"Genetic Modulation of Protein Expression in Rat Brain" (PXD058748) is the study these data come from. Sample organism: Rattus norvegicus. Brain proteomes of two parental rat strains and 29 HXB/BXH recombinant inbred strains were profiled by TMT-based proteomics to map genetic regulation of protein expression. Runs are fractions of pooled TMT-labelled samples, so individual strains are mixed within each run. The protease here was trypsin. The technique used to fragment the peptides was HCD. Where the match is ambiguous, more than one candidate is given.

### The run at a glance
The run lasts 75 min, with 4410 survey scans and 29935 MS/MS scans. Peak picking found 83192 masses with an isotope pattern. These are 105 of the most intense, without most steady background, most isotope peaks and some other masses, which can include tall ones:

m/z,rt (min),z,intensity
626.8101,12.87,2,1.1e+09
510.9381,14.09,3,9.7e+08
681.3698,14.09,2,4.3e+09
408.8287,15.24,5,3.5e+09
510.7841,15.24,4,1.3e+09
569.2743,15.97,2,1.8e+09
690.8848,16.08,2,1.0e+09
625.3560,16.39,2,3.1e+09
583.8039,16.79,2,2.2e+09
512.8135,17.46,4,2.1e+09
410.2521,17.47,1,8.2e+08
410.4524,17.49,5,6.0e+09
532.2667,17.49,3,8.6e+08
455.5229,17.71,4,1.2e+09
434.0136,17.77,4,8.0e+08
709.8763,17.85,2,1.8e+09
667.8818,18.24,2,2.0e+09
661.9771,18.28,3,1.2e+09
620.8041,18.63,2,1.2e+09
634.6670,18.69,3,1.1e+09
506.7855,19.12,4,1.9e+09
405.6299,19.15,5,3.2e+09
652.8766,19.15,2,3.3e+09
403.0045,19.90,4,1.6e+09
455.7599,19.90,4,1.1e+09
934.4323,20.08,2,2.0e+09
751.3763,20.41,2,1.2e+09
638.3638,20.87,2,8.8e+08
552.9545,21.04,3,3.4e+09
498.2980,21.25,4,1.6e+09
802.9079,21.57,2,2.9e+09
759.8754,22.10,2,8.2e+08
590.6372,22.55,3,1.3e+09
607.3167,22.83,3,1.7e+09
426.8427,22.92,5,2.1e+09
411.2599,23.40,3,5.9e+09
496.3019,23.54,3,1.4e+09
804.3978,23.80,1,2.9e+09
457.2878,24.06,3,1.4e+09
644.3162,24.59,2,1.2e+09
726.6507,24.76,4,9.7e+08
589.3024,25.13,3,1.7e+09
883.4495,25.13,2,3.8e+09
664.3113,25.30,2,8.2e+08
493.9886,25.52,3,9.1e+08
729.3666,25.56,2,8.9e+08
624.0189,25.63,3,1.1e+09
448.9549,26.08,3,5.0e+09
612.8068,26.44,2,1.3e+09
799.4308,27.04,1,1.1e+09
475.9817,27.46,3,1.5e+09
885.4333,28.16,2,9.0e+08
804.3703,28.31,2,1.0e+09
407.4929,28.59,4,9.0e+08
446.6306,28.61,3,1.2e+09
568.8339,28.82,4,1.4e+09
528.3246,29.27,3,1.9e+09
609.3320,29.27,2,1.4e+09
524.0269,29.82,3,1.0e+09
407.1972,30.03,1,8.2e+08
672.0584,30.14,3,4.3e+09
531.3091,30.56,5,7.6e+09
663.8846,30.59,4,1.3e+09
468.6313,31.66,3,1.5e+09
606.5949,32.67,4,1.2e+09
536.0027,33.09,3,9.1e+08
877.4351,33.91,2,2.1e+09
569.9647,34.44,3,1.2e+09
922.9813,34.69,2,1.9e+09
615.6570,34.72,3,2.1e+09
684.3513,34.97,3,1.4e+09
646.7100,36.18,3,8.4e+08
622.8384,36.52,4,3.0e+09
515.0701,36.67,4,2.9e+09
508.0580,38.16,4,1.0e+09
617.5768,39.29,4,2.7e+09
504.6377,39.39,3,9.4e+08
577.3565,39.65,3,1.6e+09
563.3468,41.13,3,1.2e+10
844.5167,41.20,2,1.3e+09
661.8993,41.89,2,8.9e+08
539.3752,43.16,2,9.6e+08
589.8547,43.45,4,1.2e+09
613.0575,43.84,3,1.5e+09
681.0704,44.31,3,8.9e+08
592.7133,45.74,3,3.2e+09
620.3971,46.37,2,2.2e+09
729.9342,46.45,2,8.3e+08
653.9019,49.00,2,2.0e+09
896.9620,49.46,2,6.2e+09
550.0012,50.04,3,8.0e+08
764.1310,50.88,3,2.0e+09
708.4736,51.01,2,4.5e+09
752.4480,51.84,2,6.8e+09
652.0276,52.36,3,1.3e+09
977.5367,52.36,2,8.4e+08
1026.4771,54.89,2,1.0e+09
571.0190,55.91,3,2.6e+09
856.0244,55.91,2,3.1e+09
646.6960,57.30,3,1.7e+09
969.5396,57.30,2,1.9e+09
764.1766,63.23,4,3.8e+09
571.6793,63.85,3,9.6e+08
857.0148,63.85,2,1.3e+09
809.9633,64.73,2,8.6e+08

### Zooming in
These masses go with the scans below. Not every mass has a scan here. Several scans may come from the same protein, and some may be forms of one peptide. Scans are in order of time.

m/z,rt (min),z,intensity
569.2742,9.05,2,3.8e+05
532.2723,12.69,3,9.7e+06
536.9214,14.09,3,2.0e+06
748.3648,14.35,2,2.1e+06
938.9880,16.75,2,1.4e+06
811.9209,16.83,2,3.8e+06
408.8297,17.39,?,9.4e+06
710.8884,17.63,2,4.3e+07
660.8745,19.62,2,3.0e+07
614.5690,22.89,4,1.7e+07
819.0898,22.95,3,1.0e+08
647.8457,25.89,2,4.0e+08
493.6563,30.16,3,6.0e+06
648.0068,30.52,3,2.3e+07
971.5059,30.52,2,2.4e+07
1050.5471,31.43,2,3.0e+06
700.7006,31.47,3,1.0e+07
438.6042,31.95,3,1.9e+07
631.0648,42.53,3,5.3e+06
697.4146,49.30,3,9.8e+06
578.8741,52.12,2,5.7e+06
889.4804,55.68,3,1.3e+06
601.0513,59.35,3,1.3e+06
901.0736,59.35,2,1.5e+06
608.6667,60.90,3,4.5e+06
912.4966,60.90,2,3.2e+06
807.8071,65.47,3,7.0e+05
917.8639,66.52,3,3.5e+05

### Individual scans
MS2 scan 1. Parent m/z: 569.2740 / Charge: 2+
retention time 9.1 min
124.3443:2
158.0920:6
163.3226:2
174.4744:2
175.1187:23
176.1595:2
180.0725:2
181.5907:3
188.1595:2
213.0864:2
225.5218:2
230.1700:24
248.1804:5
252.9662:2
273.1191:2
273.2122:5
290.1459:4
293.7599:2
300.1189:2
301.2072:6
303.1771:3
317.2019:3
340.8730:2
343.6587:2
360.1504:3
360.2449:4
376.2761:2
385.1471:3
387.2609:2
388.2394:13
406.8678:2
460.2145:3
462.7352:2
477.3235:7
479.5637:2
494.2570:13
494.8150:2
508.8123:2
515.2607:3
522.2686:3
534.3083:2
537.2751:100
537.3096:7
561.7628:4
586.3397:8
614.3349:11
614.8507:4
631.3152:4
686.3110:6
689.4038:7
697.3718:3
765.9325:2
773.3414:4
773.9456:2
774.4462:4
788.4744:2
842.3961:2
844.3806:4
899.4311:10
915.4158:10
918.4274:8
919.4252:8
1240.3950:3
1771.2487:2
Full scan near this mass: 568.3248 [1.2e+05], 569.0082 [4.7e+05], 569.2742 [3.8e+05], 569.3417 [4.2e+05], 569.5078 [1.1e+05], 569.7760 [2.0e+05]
Top hit: [+229.1629]-ASPEM[+15.9949]SDR - 98%
Protein: ELKS/Rab6-interacting/CAST family member 1 (Erc1, Q811U3)
Assigned peaks: y1 +R = 175.1187; y2 +D = 290.1459; b1 +[+229.1629]-A = 301.2072; b2 +S = 388.2394; b4 +PE = 614.3349; y1-NH3 = 158.0920; y2-NH3 = 273.1191; y3-NH3 = 360.1504; y4-CH4SO = 460.2145; y6-CH4SO = 686.3110; y7-CH4SO = 773.3414; b5-CH4SO = 697.3718; b7-CH4SO = 899.4311; a1 = 273.2122; a2 = 360.2449; a4 = 586.3397; precursor-CH4SO^2 = 537.2751; tag ion = 230.1700

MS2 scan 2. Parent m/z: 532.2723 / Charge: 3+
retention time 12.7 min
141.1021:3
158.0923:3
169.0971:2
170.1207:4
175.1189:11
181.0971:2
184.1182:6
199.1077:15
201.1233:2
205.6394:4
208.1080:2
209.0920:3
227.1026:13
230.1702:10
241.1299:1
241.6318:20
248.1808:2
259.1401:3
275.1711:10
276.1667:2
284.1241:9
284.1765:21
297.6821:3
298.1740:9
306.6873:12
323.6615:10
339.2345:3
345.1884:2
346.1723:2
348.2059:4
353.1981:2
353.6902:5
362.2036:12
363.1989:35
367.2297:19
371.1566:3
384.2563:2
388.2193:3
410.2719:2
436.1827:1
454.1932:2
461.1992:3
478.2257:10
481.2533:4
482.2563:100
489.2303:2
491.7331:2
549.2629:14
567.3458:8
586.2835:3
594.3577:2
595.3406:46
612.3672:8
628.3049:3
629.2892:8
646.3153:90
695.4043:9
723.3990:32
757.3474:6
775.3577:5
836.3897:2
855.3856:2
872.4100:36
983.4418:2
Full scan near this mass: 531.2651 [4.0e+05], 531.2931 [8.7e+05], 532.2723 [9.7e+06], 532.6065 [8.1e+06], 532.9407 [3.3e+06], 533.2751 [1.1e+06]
Top hit: [+229.1629]-HDLQPEPADSTR - 99%
Protein: Metal transporter (Cnnm3, D4ACK7)
Assigned peaks: y1 +R = 175.1189; y2 +T = 276.1667; y3 +S = 363.1989; y4 +D = 478.2257; y5 +A = 549.2629; y6 +P = 646.3153; y6^2 = 323.6615; y7 +E = 775.3577; y8 +P = 872.4100; b1 +[+229.1629]-H = 367.2297; b1^2 = 184.1182; b2 +D = 482.2563; b2^2 = 241.6318; b3 +L = 595.3406; b3^2 = 298.1740; b4 +Q = 723.3990; b4^2 = 362.2036; y1-NH3 = 158.0923; y2-NH3 = 259.1401; y3-H2O = 345.1884; y3-NH3 = 346.1723; y4-NH3 = 461.1992; y6-H2O = 628.3049; y6-NH3 = 629.2892; y7-H2O = 757.3474; y8-NH3 = 855.3856; y9-NH3 = 983.4418; y9-H2O^2 = 491.7331; b4-H2O^2 = 353.1981; b4-NH3^2 = 353.6902; a1 = 339.2345; a3 = 567.3458; a4 = 695.4043; int PA-CO = 141.1021; int PA = 169.0971; int PE-CO = 199.1077; int PE-H2O = 209.0920; int PE = 227.1026; int PAD = 284.1241; int PADS = 371.1566; tag ion = 230.1702

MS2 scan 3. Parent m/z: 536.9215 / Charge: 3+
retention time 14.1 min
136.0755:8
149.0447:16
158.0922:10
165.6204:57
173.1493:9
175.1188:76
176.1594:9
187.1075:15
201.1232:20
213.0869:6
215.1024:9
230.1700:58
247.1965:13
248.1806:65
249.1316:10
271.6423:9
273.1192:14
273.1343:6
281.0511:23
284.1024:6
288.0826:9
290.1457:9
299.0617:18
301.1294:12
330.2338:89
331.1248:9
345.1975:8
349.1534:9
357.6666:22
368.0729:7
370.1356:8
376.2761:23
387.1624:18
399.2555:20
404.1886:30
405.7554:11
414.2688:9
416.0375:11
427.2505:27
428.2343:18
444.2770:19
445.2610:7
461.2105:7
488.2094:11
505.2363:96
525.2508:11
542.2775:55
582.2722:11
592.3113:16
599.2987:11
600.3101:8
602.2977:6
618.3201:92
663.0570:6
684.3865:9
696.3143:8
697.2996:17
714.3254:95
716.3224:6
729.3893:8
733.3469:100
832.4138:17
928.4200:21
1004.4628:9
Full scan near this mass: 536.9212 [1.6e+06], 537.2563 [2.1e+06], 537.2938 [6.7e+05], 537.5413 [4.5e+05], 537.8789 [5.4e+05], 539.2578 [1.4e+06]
Top hit: [+229.1629]-M[+15.9949]NNGDVDLTNDR - 99%
Protein: Contactin-1 (Cntn1, Q63198)
Assigned peaks: y1 +R = 175.1188; y2 +D = 290.1457; y3 +N = 404.1886; y4 +T = 505.2363; y5 +L = 618.3201; y6 +D = 733.3469; y7 +V = 832.4138; y9 +GD = 1004.4628; y1-NH3 = 158.0922; y2-NH3 = 273.1192; y3-NH3 = 387.1624; y4-NH3 = 488.2094; y5-H2O = 600.3101; y6-NH3 = 716.3224; b2-CH4SO = 427.2505; int TND = 331.1248; tag ion = 230.1700

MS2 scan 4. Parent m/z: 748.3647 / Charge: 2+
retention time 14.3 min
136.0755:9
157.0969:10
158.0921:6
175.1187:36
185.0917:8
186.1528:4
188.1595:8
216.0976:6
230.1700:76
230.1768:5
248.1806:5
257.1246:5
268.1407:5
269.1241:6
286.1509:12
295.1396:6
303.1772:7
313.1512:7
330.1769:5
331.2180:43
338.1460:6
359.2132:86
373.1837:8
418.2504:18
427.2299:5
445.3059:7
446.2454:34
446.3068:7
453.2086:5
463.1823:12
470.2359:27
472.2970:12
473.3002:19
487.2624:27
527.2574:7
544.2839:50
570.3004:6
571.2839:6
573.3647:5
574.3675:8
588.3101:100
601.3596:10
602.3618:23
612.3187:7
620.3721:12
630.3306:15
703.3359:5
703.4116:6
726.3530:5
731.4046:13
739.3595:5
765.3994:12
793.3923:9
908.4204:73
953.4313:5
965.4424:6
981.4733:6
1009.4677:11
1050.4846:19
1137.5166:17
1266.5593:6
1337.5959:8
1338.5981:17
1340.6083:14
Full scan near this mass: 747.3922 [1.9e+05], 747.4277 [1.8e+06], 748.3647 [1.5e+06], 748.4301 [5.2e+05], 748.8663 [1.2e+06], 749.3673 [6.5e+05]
Top hit: [+229.1629]-ESPSYDTPSQR - 99%
Protein: Sodium bicarbonate cotransporter 3 (Slc4a7, Q9R1N3)
Assigned peaks: y1 +R = 175.1187; y2 +Q = 303.1772; y4 +PS = 487.2624; y5 +T = 588.3101; y6 +D = 703.3359; y8 +SY = 953.4313; y9 +P = 1050.4846; y10 +S = 1137.5166; b1 +[+229.1629]-E = 359.2132; b2 +S = 446.2454; b4 +PS = 630.3306; b5 +Y = 793.3923; b6 +D = 908.4204; b7 +T = 1009.4677; y1-NH3 = 158.0921; y2-NH3 = 286.1509; y3-NH3 = 373.1837; y4-NH3 = 470.2359; y5-H2O = 570.3004; y5-NH3 = 571.2839; b4-H2O = 612.3187; a1 = 331.2180; a2 = 418.2504; a5 = 765.3994; a7 = 981.4733; precursor-H2O^2 = 739.3595; int SP-CO = 157.0969; int SP = 185.0917; int SQ = 216.0976; int PSQ-H2O = 295.1396; int PSQ = 313.1512; int PSYD = 463.1823; immonium Y = 136.0755; tag ion = 230.1700

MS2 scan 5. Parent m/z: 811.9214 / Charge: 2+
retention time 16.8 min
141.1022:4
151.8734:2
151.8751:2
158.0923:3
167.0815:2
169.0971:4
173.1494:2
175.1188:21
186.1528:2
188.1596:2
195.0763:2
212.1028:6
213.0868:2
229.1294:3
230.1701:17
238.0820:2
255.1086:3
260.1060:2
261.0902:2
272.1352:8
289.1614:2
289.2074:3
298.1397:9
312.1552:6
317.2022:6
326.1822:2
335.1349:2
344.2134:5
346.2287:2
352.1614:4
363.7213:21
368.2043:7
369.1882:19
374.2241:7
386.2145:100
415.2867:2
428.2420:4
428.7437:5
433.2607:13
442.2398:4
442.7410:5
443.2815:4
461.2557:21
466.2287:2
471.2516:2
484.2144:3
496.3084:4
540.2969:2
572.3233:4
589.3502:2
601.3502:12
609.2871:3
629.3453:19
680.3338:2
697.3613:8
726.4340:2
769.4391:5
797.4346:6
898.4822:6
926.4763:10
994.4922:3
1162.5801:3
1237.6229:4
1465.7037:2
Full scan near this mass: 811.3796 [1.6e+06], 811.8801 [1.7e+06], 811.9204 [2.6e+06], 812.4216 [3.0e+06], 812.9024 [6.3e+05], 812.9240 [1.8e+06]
Top hit: [+229.1629]-SGSPAPAEPVDPNR - 99%
Protein: BAI1-associated protein 3 (Baiap3, A0ABK0LCH6)
Assigned peaks: y1 +R = 175.1188; y2 +N = 289.1614; y3 +P = 386.2145; y6 +PVD = 697.3613; y9 +PAE = 994.4922; y11 +PA = 1162.5801; b1 +[+229.1629]-S = 317.2022; b2 +G = 374.2241; b3 +S = 461.2557; b5 +PA = 629.3453; b7 +PA = 797.4346; b8 +E = 926.4763; b11 +PVD = 1237.6229; y1-NH3 = 158.0923; y2-NH3 = 272.1352; y3-H2O = 368.2043; y3-NH3 = 369.1882; y4-NH3 = 484.2144; y6-NH3 = 680.3338; b4-H2O = 540.2969; a1 = 289.2074; a2 = 346.2287; a3 = 433.2607; a5 = 601.3502; a7 = 769.4391; a8 = 898.4822; int PA-CO = 141.1022; int PA = 169.0971; int PN = 212.1028; int DP = 213.0868; int PAE = 298.1397; int PVD = 312.1552; int PAPAE = 466.2287; int PAEPVD = 609.2871; tag ion = 230.1701

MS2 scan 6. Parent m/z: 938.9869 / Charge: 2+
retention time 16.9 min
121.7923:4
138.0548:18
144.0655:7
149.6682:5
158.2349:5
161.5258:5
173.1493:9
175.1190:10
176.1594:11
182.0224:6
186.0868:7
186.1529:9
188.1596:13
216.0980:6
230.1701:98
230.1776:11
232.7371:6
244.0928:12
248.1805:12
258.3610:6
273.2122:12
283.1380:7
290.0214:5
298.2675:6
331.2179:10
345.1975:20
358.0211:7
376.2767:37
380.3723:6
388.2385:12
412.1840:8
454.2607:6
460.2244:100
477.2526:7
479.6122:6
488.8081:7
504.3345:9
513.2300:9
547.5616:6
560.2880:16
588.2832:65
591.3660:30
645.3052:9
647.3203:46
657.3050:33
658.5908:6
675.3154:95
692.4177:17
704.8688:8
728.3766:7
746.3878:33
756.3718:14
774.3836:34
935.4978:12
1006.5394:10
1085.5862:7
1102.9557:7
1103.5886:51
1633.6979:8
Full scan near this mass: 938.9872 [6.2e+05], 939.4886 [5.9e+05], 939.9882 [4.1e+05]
Top hit: [+229.1629]-DDQSVPANETSQK[+229.1629] - 99%
Protein: Small ribosomal subunit protein mS31 (Mrps31, B0BN56)
Assigned peaks: y1 +K[+229.1629] = 376.2767; y2 +Q = 504.3345; y3 +S = 591.3660; y4 +T = 692.4177; y6 +NE = 935.4978; y7 +A = 1006.5394; y8 +P = 1103.5886; b1 +[+229.1629]-D = 345.1975; b2 +D = 460.2244; b3 +Q = 588.2832; b4 +S = 675.3154; b5 +V = 774.3836; y8-H2O = 1085.5862; b4-H2O = 657.3050; b5-H2O = 756.3718; a3 = 560.2880; a4 = 647.3203; a5 = 746.3878; int AN = 186.0868; int QS = 216.0980; int DQ = 244.0928; int PAN = 283.1380; int PANE = 412.1840; int PANET = 513.2300; tag ion = 230.1701

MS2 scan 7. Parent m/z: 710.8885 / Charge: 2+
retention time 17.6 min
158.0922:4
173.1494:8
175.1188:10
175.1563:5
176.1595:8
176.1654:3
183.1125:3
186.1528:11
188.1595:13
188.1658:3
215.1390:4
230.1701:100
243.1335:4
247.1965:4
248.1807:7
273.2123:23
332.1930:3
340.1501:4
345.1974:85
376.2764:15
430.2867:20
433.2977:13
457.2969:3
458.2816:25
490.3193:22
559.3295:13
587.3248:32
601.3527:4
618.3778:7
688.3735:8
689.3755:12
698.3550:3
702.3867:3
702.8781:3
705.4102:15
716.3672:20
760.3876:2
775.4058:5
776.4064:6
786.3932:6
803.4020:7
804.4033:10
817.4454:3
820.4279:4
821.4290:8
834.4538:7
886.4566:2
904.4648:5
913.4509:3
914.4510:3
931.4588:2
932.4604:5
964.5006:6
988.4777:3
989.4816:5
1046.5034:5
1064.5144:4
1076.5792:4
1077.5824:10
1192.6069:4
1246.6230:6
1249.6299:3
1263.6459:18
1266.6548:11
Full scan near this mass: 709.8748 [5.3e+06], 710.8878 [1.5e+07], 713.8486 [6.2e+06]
Top hit: [+229.1629]-DLEESQGGK[+229.1629] - 99%
Protein: Kazrin (Kazn, Q5FWS6)
Assigned peaks: y1 +K[+229.1629] = 376.2764; y2 +G = 433.2977; y3 +G = 490.3193; y4 +Q = 618.3778; y5 +S = 705.4102; y6 +E = 834.4538; y8 +LE = 1076.5792; b1 +[+229.1629]-D = 345.1974; b2 +L = 458.2816; b3 +E = 587.3248; b4 +E = 716.3672; b5 +S = 803.4020; b6 +Q = 931.4588; b7 +G = 988.4777; y4-NH3 = 601.3527; b4-H2O = 698.3550; b6-H2O = 913.4509; a2 = 430.2867; a3 = 559.3295; a4 = 688.3735; a5 = 775.4058; int LE-CO = 215.1390; int LE = 243.1335; tag ion = 230.1701; b6-H2O iso1 = 914.4510

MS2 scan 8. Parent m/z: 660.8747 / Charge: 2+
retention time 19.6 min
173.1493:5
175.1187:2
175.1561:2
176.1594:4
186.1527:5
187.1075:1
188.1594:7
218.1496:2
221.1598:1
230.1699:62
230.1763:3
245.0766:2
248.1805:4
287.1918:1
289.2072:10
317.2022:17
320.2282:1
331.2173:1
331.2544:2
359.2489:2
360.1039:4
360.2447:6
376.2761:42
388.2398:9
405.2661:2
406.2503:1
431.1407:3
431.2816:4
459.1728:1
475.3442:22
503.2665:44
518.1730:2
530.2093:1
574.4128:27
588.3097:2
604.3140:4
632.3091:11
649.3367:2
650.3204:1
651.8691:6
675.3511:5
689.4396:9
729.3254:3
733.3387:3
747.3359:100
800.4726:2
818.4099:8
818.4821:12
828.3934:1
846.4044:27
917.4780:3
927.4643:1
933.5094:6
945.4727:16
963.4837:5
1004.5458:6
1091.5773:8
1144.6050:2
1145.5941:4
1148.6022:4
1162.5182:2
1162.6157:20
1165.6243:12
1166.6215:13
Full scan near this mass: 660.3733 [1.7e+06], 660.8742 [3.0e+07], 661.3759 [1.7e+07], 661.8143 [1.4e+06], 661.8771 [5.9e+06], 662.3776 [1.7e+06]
Top hit: [+229.1629]-SADEDVVK[+229.1629] - 99%
Protein: Transmembrane protein 132B (Tmem132b, A0A0G2K3D9)
Assigned peaks: y1 +K[+229.1629] = 376.2761; y2 +V = 475.3442; y3 +V = 574.4128; y4 +D = 689.4396; y5 +E = 818.4821; y6 +D = 933.5094; y7 +A = 1004.5458; b1 +[+229.1629]-S = 317.2022; b2 +A = 388.2398; b3 +D = 503.2665; b4 +E = 632.3091; b5 +D = 747.3359; b6 +V = 846.4044; b7 +V = 945.4727; y1-NH3 = 359.2489; y5-H2O = 800.4726; b5-H2O = 729.3254; b6-H2O = 828.3934; b7-H2O = 927.4643; a1 = 289.2072; a2 = 360.2447; a4 = 604.3140; a6 = 818.4099; a7 = 917.4780; precursor-H2O^2 = 651.8691; int DE = 245.0766; int DED = 360.1039; int ADED = 431.1407; int DEDV = 459.1728; tag ion = 230.1699

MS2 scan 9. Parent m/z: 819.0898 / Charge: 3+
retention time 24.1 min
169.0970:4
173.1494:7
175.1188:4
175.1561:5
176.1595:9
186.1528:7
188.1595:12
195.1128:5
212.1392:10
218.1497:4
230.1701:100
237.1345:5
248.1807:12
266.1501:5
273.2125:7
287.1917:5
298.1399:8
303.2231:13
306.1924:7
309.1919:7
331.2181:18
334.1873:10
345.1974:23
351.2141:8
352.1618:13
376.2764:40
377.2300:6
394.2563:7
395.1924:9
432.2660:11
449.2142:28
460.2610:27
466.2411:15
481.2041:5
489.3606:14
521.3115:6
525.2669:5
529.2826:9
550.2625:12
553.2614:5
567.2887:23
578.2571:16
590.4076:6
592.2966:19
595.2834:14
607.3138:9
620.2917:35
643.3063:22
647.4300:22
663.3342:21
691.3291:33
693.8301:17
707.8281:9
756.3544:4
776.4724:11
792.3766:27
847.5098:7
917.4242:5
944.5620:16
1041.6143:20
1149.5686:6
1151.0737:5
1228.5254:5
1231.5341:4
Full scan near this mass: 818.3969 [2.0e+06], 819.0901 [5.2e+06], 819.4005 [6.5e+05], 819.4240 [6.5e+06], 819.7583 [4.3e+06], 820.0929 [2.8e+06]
Top hit: [+229.1629]-TEC[+57.0215]AEPPRDEPPAEGTLK[+229.1629] - 99%
Protein: Serine/threonine-protein phosphatase 5 (Ppp5c, P53042)
Assigned peaks: y1 +K[+229.1629] = 376.2764; y2 +L = 489.3606; y3 +T = 590.4076; y4 +G = 647.4300; y5 +E = 776.4724; y6 +A = 847.5098; y7 +P = 944.5620; y8 +P = 1041.6143; y8^2 = 521.3115; b1 +[+229.1629]-T = 331.2181; b2 +E = 460.2610; b3 +C[+57.0215] = 620.2917; b4 +A = 691.3291; b6 +EP = 917.4242; b9^2 +PRD = 643.3063; b10^2 +E = 707.8281; b11^2 +P = 756.3544; y3-NH3^2 = 287.1917; a1 = 303.2231; a2 = 432.2660; a3 = 592.2966; a4 = 663.3342; int PPA = 266.1501; int AEP = 298.1399; int PPR = 351.2141; int AEPP = 395.1924; int PPRD = 466.2411; int PPAEGT = 553.2614; int PPRDE = 595.2834; tag ion = 230.1701

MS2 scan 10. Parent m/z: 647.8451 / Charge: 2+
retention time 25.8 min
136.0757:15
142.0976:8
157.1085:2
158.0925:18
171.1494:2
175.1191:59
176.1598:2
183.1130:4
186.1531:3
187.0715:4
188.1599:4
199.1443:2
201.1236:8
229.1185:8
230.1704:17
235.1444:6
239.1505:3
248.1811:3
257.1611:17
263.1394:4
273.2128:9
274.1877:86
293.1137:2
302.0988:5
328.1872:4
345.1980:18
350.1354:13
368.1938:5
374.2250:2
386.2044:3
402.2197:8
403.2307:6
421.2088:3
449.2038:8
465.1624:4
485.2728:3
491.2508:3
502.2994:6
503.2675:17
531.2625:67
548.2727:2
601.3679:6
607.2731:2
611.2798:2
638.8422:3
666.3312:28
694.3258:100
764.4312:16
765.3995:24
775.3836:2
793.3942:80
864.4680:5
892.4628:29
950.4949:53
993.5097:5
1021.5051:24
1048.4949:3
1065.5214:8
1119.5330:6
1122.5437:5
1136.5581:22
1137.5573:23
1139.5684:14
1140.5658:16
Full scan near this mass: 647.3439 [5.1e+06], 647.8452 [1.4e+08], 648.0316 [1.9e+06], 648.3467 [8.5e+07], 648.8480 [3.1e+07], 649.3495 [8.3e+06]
Top hit: [+229.1629]-DGEYVVEVR - 99%
Protein: Contactin-1 (Cntn1, Q63198)
Assigned peaks: y1 +R = 175.1191; y2 +V = 274.1877; y3 +E = 403.2307; y4 +V = 502.2994; y5 +V = 601.3679; y6 +Y = 764.4312; y8 +GE = 950.4949; b1 +[+229.1629]-D = 345.1980; b2 +G = 402.2197; b3 +E = 531.2625; b4 +Y = 694.3258; b5 +V = 793.3942; b6 +V = 892.4628; b7 +E = 1021.5051; y1-H2O = 157.1085; y1-NH3 = 158.0925; y2-NH3 = 257.1611; y3-NH3 = 386.2044; y4-NH3 = 485.2728; b5-H2O = 775.3836; a2 = 374.2250; a3 = 503.2675; a4 = 666.3312; a5 = 765.3995; a6 = 864.4680; a7 = 993.5097; precursor-H2O^2 = 638.8422; int VV-CO = 171.1494; int GE = 187.0715; int VV = 199.1443; int VE-CO = 201.1236; int VE = 229.1185; int YV-CO = 235.1444; int YV = 263.1394; int EY = 293.1137; int VVE = 328.1872; int GEY = 350.1354; int GEYV = 449.2038; int EYVV = 491.2508; immonium Y = 136.0757; tag ion = 230.1704

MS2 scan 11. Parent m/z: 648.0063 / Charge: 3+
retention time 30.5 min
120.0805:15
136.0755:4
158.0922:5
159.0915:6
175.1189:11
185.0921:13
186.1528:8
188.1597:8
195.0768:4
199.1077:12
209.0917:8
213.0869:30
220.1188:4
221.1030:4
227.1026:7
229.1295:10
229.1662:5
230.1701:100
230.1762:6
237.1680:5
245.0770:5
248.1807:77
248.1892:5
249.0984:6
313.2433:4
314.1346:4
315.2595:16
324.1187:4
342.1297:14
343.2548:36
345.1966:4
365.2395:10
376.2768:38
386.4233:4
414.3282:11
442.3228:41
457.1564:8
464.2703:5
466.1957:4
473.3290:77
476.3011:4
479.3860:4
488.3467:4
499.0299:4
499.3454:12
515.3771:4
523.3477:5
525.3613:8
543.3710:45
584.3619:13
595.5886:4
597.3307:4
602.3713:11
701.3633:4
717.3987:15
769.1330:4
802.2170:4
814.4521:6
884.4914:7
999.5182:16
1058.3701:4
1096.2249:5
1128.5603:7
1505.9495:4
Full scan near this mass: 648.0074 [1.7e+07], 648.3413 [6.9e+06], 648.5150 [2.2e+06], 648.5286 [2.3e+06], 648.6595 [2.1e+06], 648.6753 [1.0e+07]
Top hit: [+229.1629]-LVTPEDDEPDEPK[+229.1629] - 99%
Protein: Protein VAC14 homolog (Vac14, Q80W92)
Assigned peaks: y1 +K[+229.1629] = 376.2768; y2 +P = 473.3290; y2^2 = 237.1680; y3 +E = 602.3713; y4 +D = 717.3987; y5 +P = 814.4521; b1 +[+229.1629]-L = 343.2548; b2 +V = 442.3228; b3 +T = 543.3710; b6 +PED = 884.4914; b7 +D = 999.5182; b8 +E = 1128.5603; y3-H2O = 584.3619; b3-H2O = 525.3613; a1 = 315.2595; a2 = 414.3282; a3 = 515.3771; int PD-CO = 185.0921; int TP = 199.1077; int PE-H2O = 209.0917; int PD = 213.0869; int PE = 227.1026; int ED = 245.0770; int PED-H2O = 324.1187; int PED = 342.1297; int PEDD = 457.1564; tag ion = 230.1701

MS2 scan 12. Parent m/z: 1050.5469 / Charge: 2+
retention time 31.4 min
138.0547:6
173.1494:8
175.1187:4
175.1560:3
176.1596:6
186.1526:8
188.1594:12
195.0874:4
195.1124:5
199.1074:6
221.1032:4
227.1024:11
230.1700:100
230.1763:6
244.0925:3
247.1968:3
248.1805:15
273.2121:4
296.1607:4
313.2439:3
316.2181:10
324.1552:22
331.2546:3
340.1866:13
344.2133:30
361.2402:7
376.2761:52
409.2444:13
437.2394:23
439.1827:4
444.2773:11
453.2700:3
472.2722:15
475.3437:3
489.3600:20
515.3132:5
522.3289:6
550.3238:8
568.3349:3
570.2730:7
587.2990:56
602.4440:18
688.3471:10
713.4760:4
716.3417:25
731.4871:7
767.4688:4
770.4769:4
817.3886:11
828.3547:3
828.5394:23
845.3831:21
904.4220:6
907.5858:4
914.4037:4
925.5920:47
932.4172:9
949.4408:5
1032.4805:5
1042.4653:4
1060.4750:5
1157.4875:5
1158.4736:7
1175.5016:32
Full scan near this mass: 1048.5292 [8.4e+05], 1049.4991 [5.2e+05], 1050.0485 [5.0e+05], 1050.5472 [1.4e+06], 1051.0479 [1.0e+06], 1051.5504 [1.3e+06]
Top hit: [+229.1629]-NQDEESQDPPELLK[+229.1629] - 99%
Protein: ATP-binding cassette sub-family F member 1 (Abcf1, Q6MG08)
Assigned peaks: y1 +K[+229.1629] = 376.2761; y2 +L = 489.3600; y3 +L = 602.4440; y4 +E = 731.4871; y5 +P = 828.5394; y6 +P = 925.5920; b1 +[+229.1629]-N = 344.2133; b2 +Q = 472.2722; b3 +D = 587.2990; b4 +E = 716.3417; b5 +E = 845.3831; b6 +S = 932.4172; b7 +Q = 1060.4750; b8 +D = 1175.5016; y4-H2O = 713.4760; y6-H2O = 907.5858; b3-NH3 = 570.2730; b5-NH3 = 828.3547; b6-H2O = 914.4037; b7-H2O = 1042.4653; b8-H2O = 1157.4875; b8-NH3 = 1158.4736; a1 = 316.2181; a2 = 444.2773; a4 = 688.3471; a5 = 817.3886; a6 = 904.4220; a7 = 1032.4805; int PP = 195.1124; int PE-CO = 199.1074; int PE = 227.1024; int QD = 244.0925; int PPE = 324.1552; int PEL = 340.1866; int PPEL = 437.2394; int DPPE = 439.1827; int PELL = 453.2700; int PPELL = 550.3238; tag ion = 230.1700

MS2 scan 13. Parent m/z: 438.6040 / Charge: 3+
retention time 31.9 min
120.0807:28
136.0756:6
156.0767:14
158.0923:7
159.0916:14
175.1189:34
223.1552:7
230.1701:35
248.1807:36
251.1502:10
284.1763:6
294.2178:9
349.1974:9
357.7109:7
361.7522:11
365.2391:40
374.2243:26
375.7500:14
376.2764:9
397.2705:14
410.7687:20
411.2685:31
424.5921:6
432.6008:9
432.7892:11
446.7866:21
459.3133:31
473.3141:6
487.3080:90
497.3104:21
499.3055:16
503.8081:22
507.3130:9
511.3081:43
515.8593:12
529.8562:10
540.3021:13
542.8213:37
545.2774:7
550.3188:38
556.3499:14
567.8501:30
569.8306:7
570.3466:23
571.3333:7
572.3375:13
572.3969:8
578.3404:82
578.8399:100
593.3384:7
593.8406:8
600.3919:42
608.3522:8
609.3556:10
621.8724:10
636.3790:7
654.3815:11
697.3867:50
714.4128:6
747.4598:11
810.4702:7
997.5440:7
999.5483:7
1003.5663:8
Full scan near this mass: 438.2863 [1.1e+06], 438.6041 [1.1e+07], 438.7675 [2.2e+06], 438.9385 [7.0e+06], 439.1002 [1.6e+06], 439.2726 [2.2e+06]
Top hit: [+229.1629]-LEELLLGAAR - 40%; else none of these - 60%
Protein: Oxysterol-binding protein-related protein 1 (Osbpl1a, Q8K4M9), if the peptide is right
Assigned peaks: y1 +R = 175.1189; y5 = 487.3080; y6 +L = 600.3919; b4 = 714.4128; y1-NH3 = 158.0923; precursor-H2O^3 = 432.6008; tag ion = 230.1701

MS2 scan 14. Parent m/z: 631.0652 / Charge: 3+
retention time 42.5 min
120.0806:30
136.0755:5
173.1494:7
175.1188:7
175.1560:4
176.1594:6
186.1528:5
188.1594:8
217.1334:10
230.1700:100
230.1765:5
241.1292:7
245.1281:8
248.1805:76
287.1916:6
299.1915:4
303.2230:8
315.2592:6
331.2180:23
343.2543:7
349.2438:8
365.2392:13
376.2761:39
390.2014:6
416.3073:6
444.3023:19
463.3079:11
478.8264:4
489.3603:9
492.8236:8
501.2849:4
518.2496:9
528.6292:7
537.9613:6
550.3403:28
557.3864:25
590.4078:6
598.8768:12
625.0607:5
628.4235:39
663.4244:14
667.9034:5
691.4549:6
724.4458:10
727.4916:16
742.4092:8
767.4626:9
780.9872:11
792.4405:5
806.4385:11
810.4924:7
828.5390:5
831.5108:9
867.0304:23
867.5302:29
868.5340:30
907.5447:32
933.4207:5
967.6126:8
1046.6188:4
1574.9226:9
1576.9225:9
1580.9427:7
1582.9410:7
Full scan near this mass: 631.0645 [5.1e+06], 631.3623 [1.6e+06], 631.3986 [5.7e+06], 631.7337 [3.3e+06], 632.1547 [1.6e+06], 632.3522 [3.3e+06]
Top hit: [+229.1629]-TILAVTRPFISSK[+229.1629] - 50%; else [+229.1629]-TLLAVTRPFISSK[+229.1629] - 50%
The sequence fits with Ile and with Leu.
Protein: Protein prune homolog 2 (Prune2, Q5BJR4)
Assigned peaks (best match): y1 +K[+229.1629] = 376.2761; y2 +S = 463.3079; y3 +S = 550.3403; y4 +I = 663.4244; y5 +F = 810.4924; y6 +P = 907.5447; y10^2 = 667.9034; y11^2 +L = 724.4458; y12^2 +I = 780.9872; b1 +[+229.1629]-T = 331.2180; b2 +I = 444.3023; b3 +L = 557.3864; b4 +A = 628.4235; b5 +V = 727.4916; b6 +T = 828.5390; b7^2 +R = 492.8236; y7-NH3 = 1046.6188; b7-NH3 = 967.6126; a1 = 303.2230; a2 = 416.3073; precursor-H2O^3 = 625.0607; int PF-CO = 217.1334; int PF = 245.1281; immonium F = 120.0806; tag ion = 230.1700

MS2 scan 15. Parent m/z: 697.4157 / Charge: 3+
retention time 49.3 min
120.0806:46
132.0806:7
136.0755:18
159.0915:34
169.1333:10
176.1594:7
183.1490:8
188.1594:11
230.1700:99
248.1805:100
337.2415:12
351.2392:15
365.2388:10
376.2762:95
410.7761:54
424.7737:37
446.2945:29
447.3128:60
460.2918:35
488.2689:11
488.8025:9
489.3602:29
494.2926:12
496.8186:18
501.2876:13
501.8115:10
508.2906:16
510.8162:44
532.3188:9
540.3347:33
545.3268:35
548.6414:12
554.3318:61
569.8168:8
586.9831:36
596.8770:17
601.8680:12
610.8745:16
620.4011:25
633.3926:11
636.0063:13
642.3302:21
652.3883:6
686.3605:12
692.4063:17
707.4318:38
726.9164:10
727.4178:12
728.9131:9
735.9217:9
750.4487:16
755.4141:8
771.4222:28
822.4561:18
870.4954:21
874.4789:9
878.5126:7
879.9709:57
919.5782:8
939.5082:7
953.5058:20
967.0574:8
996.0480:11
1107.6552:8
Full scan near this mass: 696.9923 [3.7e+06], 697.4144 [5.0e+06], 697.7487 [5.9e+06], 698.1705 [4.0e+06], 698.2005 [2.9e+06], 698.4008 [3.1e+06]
Top hit: [+229.1629]-K[+229.1629]NFATSLYSMIK[+229.1629] - 99%
Protein: Annexin (Anxa5, A0A8I6AM08)
Assigned peaks: y1 +K[+229.1629] = 376.2762; y2 +I = 489.3602; y3 +M = 620.4011; y4 +S = 707.4318; y5 +Y = 870.4954; b2^2 +[+229.1629]-K[+229.1629]N = 351.2392; b3^2 +F = 424.7737; b4 +A = 919.5782; b4^2 = 460.2918; b5^2 +T = 510.8162; b6 +S = 1107.6552; b6^2 = 554.3318; b7^2 +L = 610.8745; b8^2 +Y = 692.4063; b9^2 +S = 735.9217; b5-H2O^2 = 501.8115; b6-H2O^2 = 545.3268; b7-H2O^2 = 601.8680; b9-H2O^2 = 726.9164; immonium F = 120.0806; immonium Y = 136.0755; tag ion = 230.1700; b9-H2O^2 iso1 = 727.4178

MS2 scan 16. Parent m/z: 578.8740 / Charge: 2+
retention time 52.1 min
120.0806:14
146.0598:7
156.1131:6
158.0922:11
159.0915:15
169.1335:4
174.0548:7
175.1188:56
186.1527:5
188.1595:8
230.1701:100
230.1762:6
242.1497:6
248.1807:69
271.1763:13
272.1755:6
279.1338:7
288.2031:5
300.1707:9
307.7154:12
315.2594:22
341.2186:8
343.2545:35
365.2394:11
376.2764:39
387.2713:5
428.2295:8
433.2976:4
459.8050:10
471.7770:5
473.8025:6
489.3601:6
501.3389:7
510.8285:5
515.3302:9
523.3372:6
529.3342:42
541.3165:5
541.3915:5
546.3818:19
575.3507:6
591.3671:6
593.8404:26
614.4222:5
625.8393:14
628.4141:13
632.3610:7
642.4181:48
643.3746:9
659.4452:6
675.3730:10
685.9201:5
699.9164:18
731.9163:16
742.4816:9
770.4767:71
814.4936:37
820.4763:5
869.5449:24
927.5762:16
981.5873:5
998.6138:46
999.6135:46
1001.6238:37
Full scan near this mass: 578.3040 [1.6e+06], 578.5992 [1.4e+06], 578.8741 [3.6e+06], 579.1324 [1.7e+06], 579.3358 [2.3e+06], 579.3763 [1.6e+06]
Top hit: [+229.1629]-LWLQVLR - 99%
Protein: BAI1-associated protein 3 (Baiap3, A0ABK0LCH6)
Assigned peaks: y1 +R = 175.1188; y2 +L = 288.2031; y3 +V = 387.2713; y4 +Q = 515.3302; y5 +L = 628.4141; y6 +W = 814.4936; b1 +[+229.1629]-L = 343.2545; b2 +W = 529.3342; b3 +L = 642.4181; b4 +Q = 770.4767; b5 +V = 869.5449; y1-NH3 = 158.0922; y2-NH3 = 271.1763; a1 = 315.2594; a2 = 501.3389; a3 = 614.4222; a4 = 742.4816; int LQV = 341.2186; int WLQ = 428.2295; immonium W = 159.0915; tag ion = 230.1701

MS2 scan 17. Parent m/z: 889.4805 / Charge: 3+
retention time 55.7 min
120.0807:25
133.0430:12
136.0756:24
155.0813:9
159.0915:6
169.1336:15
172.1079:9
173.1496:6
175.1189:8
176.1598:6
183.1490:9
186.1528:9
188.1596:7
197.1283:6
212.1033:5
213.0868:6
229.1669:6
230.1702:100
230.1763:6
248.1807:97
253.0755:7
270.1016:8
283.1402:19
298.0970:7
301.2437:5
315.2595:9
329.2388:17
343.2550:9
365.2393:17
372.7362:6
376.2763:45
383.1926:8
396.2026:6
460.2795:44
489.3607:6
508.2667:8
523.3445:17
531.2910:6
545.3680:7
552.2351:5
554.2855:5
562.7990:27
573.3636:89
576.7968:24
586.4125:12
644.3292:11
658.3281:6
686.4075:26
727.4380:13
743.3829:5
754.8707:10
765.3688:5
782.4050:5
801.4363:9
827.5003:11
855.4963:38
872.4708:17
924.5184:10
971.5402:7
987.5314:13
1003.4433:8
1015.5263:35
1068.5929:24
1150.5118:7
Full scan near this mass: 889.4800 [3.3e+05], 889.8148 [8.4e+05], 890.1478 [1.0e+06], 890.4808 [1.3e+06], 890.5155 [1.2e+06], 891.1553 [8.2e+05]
Top hit: [+229.1629]-VMLPGQC[+57.0215]HYLGLPVADYFK[+229.1629] - 99%
Protein: Similar to prion protein interacting protein 1, isoform CRA_b (LOC313535, A6JZE0)
Assigned peaks: y1 +K[+229.1629] = 376.2763; y2 +F = 523.3445; y3 +Y = 686.4075; y4 +D = 801.4363; y5 +A = 872.4708; y6 +V = 971.5402; y7 +P = 1068.5929; b1 +[+229.1629]-V = 329.2388; b2 +M = 460.2795; b3 +L = 573.3636; b5 +PG = 727.4380; b6 +Q = 855.4963; b7 +C[+57.0215] = 1015.5263; b8^2 +H = 576.7968; b9^2 +Y = 658.3281; b11^2 +LG = 743.3829; a1 = 301.2437; a3 = 545.3680; a6 = 827.5003; a7 = 987.5314; int PG = 155.0813; int PV-CO = 169.1336; int PV = 197.1283; int C[+57.0215]H-CO = 270.1016; int PGQ = 283.1402; int C[+57.0215]H = 298.0970; int PVAD = 383.1926; immonium F = 120.0807; immonium C(cam) = 133.0430; immonium Y = 136.0756; tag ion = 230.1702

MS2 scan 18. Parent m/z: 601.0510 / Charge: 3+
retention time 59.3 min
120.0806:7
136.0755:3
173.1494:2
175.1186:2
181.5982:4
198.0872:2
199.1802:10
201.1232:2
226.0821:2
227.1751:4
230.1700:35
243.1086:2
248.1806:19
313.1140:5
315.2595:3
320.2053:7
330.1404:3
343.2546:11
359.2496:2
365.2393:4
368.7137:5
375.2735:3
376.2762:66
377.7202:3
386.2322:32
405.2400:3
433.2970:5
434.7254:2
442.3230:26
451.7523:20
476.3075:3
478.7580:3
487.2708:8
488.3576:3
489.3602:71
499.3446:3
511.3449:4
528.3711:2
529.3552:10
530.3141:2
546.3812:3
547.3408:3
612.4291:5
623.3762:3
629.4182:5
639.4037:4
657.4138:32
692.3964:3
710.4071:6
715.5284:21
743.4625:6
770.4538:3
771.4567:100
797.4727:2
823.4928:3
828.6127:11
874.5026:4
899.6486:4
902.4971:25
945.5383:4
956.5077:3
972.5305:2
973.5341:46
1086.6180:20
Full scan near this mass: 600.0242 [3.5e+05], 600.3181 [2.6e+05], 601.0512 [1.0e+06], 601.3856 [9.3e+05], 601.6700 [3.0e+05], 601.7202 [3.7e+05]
Top hit: [+229.1629]-LVSQNMALILLK[+229.1629] - 99%
Protein: Phospholipid-transporting ATPase (Atp8a2, A0A8I5ZQP3)
Assigned peaks: y1 +K[+229.1629] = 376.2762; y2 +L = 489.3602; y4 +IL = 715.5284; y5 +L = 828.6127; y6 +A = 899.6486; b1 +[+229.1629]-L = 343.2546; b2 +V = 442.3230; b3 +S = 529.3552; b4 +Q = 657.4138; b5 +N = 771.4567; b6 +M = 902.4971; b7 +A = 973.5341; b8 +L = 1086.6180; y1-NH3 = 359.2496; b3-H2O = 511.3449; b4-H2O = 639.4037; b7-NH3 = 956.5077; a1 = 315.2595; a4 = 629.4182; a5 = 743.4625; a6 = 874.5026; a7 = 945.5383; int LI-CO = 199.1802; int LI = 227.1751; int QN = 243.1086; int SQN = 330.1404; tag ion = 230.1700

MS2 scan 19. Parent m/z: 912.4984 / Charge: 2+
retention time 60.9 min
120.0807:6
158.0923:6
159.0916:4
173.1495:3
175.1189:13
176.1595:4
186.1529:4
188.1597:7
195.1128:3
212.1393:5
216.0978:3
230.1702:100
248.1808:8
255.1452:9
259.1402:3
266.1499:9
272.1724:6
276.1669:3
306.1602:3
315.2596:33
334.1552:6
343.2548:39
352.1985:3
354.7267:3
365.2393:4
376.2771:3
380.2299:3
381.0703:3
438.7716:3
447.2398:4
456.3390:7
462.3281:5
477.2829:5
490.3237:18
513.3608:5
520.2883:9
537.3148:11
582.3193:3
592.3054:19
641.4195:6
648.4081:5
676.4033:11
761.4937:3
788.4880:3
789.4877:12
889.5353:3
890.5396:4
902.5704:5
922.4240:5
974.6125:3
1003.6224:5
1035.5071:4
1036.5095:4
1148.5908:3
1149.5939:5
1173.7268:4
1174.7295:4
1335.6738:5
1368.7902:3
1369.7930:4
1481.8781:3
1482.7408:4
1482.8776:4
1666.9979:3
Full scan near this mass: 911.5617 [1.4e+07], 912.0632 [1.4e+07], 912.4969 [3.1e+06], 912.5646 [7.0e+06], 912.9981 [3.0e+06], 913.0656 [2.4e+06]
Top hit: [+229.1629]-IFWLLAGSDSQTTR - 99%
Protein: Threonine synthase-like 2 (Thnsl2, Q5M7T9)
Assigned peaks: y1 +R = 175.1189; y2 +T = 276.1669; y5 +SQT = 592.3054; y9 = 922.4240; y10 +L = 1035.5071; y11 +L = 1148.5908; b1 +[+229.1629]-I = 343.2548; b2 +F = 490.3237; b3 +W = 676.4033; b4 +L = 789.4877; b5 +L = 902.5704; y1-NH3 = 158.0923; y2-NH3 = 259.1402; a1 = 315.2596; a2 = 462.3281; a3 = 648.4081; a4 = 761.4937; int AGS = 216.0978; int FWL = 447.2398; immonium F = 120.0807; immonium W = 159.0916; tag ion = 230.1702; y10 iso1 = 1036.5095

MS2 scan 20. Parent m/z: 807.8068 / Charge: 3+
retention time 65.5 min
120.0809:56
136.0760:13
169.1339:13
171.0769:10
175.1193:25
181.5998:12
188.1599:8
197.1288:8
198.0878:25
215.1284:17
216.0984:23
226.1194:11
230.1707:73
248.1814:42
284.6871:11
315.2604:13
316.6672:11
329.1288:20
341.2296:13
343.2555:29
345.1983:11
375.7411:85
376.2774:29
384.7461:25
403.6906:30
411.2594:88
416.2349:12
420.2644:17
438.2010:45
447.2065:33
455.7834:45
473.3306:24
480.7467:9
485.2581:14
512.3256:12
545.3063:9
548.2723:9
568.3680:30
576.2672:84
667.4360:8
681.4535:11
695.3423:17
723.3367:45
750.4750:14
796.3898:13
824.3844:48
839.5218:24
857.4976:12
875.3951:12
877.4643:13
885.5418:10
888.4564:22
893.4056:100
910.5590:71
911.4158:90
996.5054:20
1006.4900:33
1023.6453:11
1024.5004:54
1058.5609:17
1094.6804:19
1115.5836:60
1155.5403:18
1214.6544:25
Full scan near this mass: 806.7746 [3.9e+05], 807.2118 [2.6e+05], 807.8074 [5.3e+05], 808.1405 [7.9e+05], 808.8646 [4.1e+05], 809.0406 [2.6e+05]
Top hit: [+229.1629]-LPQLSAAIALVGGISQQLQER - 99%
Protein: Tripartite motif-containing protein 3 (Trim3, O70277)
Assigned peaks: y1 +R = 175.1193; y4 +LQE = 545.3063; y7 +SQQ = 888.4564; y9 +GI = 1058.5609; y10 +G = 1115.5836; y11 +V = 1214.6544; b1 +[+229.1629]-L = 343.2555; b3 +PQ = 568.3680; b4 +L = 681.4535; b6 +SA = 839.5218; b7 +A = 910.5590; b8 +I = 1023.6453; b9 +A = 1094.6804; b5-H2O = 750.4750; a1 = 315.2604; tag ion = 230.1707

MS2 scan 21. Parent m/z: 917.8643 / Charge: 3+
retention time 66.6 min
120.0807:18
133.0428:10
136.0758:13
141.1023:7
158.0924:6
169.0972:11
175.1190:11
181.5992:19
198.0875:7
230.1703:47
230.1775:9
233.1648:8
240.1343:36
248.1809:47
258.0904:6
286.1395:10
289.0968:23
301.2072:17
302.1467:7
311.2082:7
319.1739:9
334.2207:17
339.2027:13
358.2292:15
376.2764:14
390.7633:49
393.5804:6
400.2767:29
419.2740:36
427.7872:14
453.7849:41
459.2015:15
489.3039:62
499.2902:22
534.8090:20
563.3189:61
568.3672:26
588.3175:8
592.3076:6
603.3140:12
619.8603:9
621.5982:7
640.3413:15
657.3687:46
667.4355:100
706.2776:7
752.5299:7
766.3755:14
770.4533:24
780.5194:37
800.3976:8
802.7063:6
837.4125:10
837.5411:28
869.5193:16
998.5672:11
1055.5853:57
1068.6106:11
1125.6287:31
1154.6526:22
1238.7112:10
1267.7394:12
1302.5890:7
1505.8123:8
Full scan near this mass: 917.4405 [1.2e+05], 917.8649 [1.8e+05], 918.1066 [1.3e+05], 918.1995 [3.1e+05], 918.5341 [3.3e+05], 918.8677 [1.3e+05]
Top hit: [+229.1629]-AVPAVLGC[+57.0215]AGLVFLVGEVLPAAVSGR - 99%
Protein: Metal transporter (Cnnm3, D4ACK7)
Assigned peaks: y1 +R = 175.1190; y3 +SG = 319.1739; y7 = 657.3687; y8 +L = 770.4533; y9 +V = 869.5193; y10 +E = 998.5672; y11 +G = 1055.5853; y12 +V = 1154.6526; y13 +L = 1267.7394; b1 +[+229.1629]-A = 301.2072; b2 +V = 400.2767; b4 +PA = 568.3672; b5 +V = 667.4355; b6 +L = 780.5194; b7 +G = 837.5411; b9 +C[+57.0215]A = 1068.6106; b10 +G = 1125.6287; b11 +L = 1238.7112; y1-NH3 = 158.0924; y3-NH3 = 302.1467; y7-NH3 = 640.3413; a6 = 752.5299; int PA-CO = 141.1023; int PA = 169.0972; int PAA = 240.1343; int VGE = 286.1395; int GC[+57.0215]A = 289.0968; int PAAV = 339.2027; immonium F = 120.0807; immonium C(cam) = 133.0428; tag ion = 230.1703

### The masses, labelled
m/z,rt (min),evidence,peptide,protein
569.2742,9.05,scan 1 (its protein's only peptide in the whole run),[+229.1629]-ASPEM[+15.9949]SDR,Erc1 (rests on one peptide)
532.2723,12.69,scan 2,[+229.1629]-HDLQPEPADSTR,Cnnm3
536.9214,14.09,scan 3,[+229.1629]-M[+15.9949]NNGDVDLTNDR,Cntn1
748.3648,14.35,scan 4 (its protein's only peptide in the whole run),[+229.1629]-ESPSYDTPSQR,Slc4a7 (rests on one peptide)
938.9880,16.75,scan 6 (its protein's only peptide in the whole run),[+229.1629]-DDQSVPANETSQK[+229.1629],Mrps31 (rests on one peptide)
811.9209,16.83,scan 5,[+229.1629]-SGSPAPAEPVDPNR,Baiap3
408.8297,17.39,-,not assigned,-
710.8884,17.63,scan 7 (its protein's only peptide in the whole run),[+229.1629]-DLEESQGGK[+229.1629],Kazn (rests on one peptide)
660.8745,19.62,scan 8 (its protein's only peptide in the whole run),[+229.1629]-SADEDVVK[+229.1629],Tmem132b (rests on one peptide)
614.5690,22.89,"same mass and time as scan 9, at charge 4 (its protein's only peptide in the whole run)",[+229.1629]-TEC[+57.0215]AEPPRDEPPAEGTLK[+229.1629],Ppp5c (rests on one peptide)
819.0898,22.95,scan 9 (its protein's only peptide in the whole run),[+229.1629]-TEC[+57.0215]AEPPRDEPPAEGTLK[+229.1629],Ppp5c (rests on one peptide)
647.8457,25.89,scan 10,[+229.1629]-DGEYVVEVR,Cntn1
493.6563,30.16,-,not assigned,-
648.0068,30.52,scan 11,[+229.1629]-LVTPEDDEPDEPK[+229.1629],Vac14
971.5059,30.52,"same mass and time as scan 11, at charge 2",[+229.1629]-LVTPEDDEPDEPK[+229.1629],Vac14
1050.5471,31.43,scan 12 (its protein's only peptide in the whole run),[+229.1629]-NQDEESQDPPELLK[+229.1629],Abcf1 (rests on one peptide)
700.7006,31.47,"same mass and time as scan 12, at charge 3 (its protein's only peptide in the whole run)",[+229.1629]-NQDEESQDPPELLK[+229.1629],Abcf1 (rests on one peptide)
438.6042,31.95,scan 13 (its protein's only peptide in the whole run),[+229.1629]-LEELLLGAAR (only a guess),"Osbpl1a, if the peptide is right (rests on one peptide)"
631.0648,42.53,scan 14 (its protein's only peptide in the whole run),[+229.1629]-TILAVTRPFISSK[+229.1629] (I or L uncertain),Prune2 (rests on one peptide)
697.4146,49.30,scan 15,[+229.1629]-K[+229.1629]NFATSLYSMIK[+229.1629],Anxa5
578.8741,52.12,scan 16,[+229.1629]-LWLQVLR,Baiap3
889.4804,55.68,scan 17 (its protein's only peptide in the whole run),[+229.1629]-VMLPGQC[+57.0215]HYLGLPVADYFK[+229.1629],"Similar to prion protein interacting protein 1, isoform CRA_b (A6JZE0) (rests on one peptide)"
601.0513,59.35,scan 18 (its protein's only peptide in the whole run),[+229.1629]-LVSQNMALILLK[+229.1629],Atp8a2 (rests on one peptide)
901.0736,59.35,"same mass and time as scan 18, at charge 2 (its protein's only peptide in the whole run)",[+229.1629]-LVSQNMALILLK[+229.1629],Atp8a2 (rests on one peptide)
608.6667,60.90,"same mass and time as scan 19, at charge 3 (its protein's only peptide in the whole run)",[+229.1629]-IFWLLAGSDSQTTR,Thnsl2 (rests on one peptide)
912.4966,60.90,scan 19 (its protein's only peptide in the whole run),[+229.1629]-IFWLLAGSDSQTTR,Thnsl2 (rests on one peptide)
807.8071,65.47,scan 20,[+229.1629]-LPQLSAAIALVGGISQQLQER,Trim3
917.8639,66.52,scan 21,[+229.1629]-AVPAVLGC[+57.0215]AGLVFLVGEVLPAAVSGR,Cnnm3

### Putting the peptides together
- Scans 2 and 21: 2 peptides of Metal transporter (Cnnm3, D4ACK7). These scans cover residues 225-250 and 613-624 of its 711 residues.
- Scans 3 and 10: 2 peptides of Contactin-1 (Cntn1, Q63198). These scans cover residues 79-90 and 971-979 of its 1021 residues.
- Scans 5 and 16: 2 peptides of BAI1-associated protein 3 (Baiap3, A0ABK0LCH6). These scans cover residues 76-89 and 665-671 of its 1405 residues.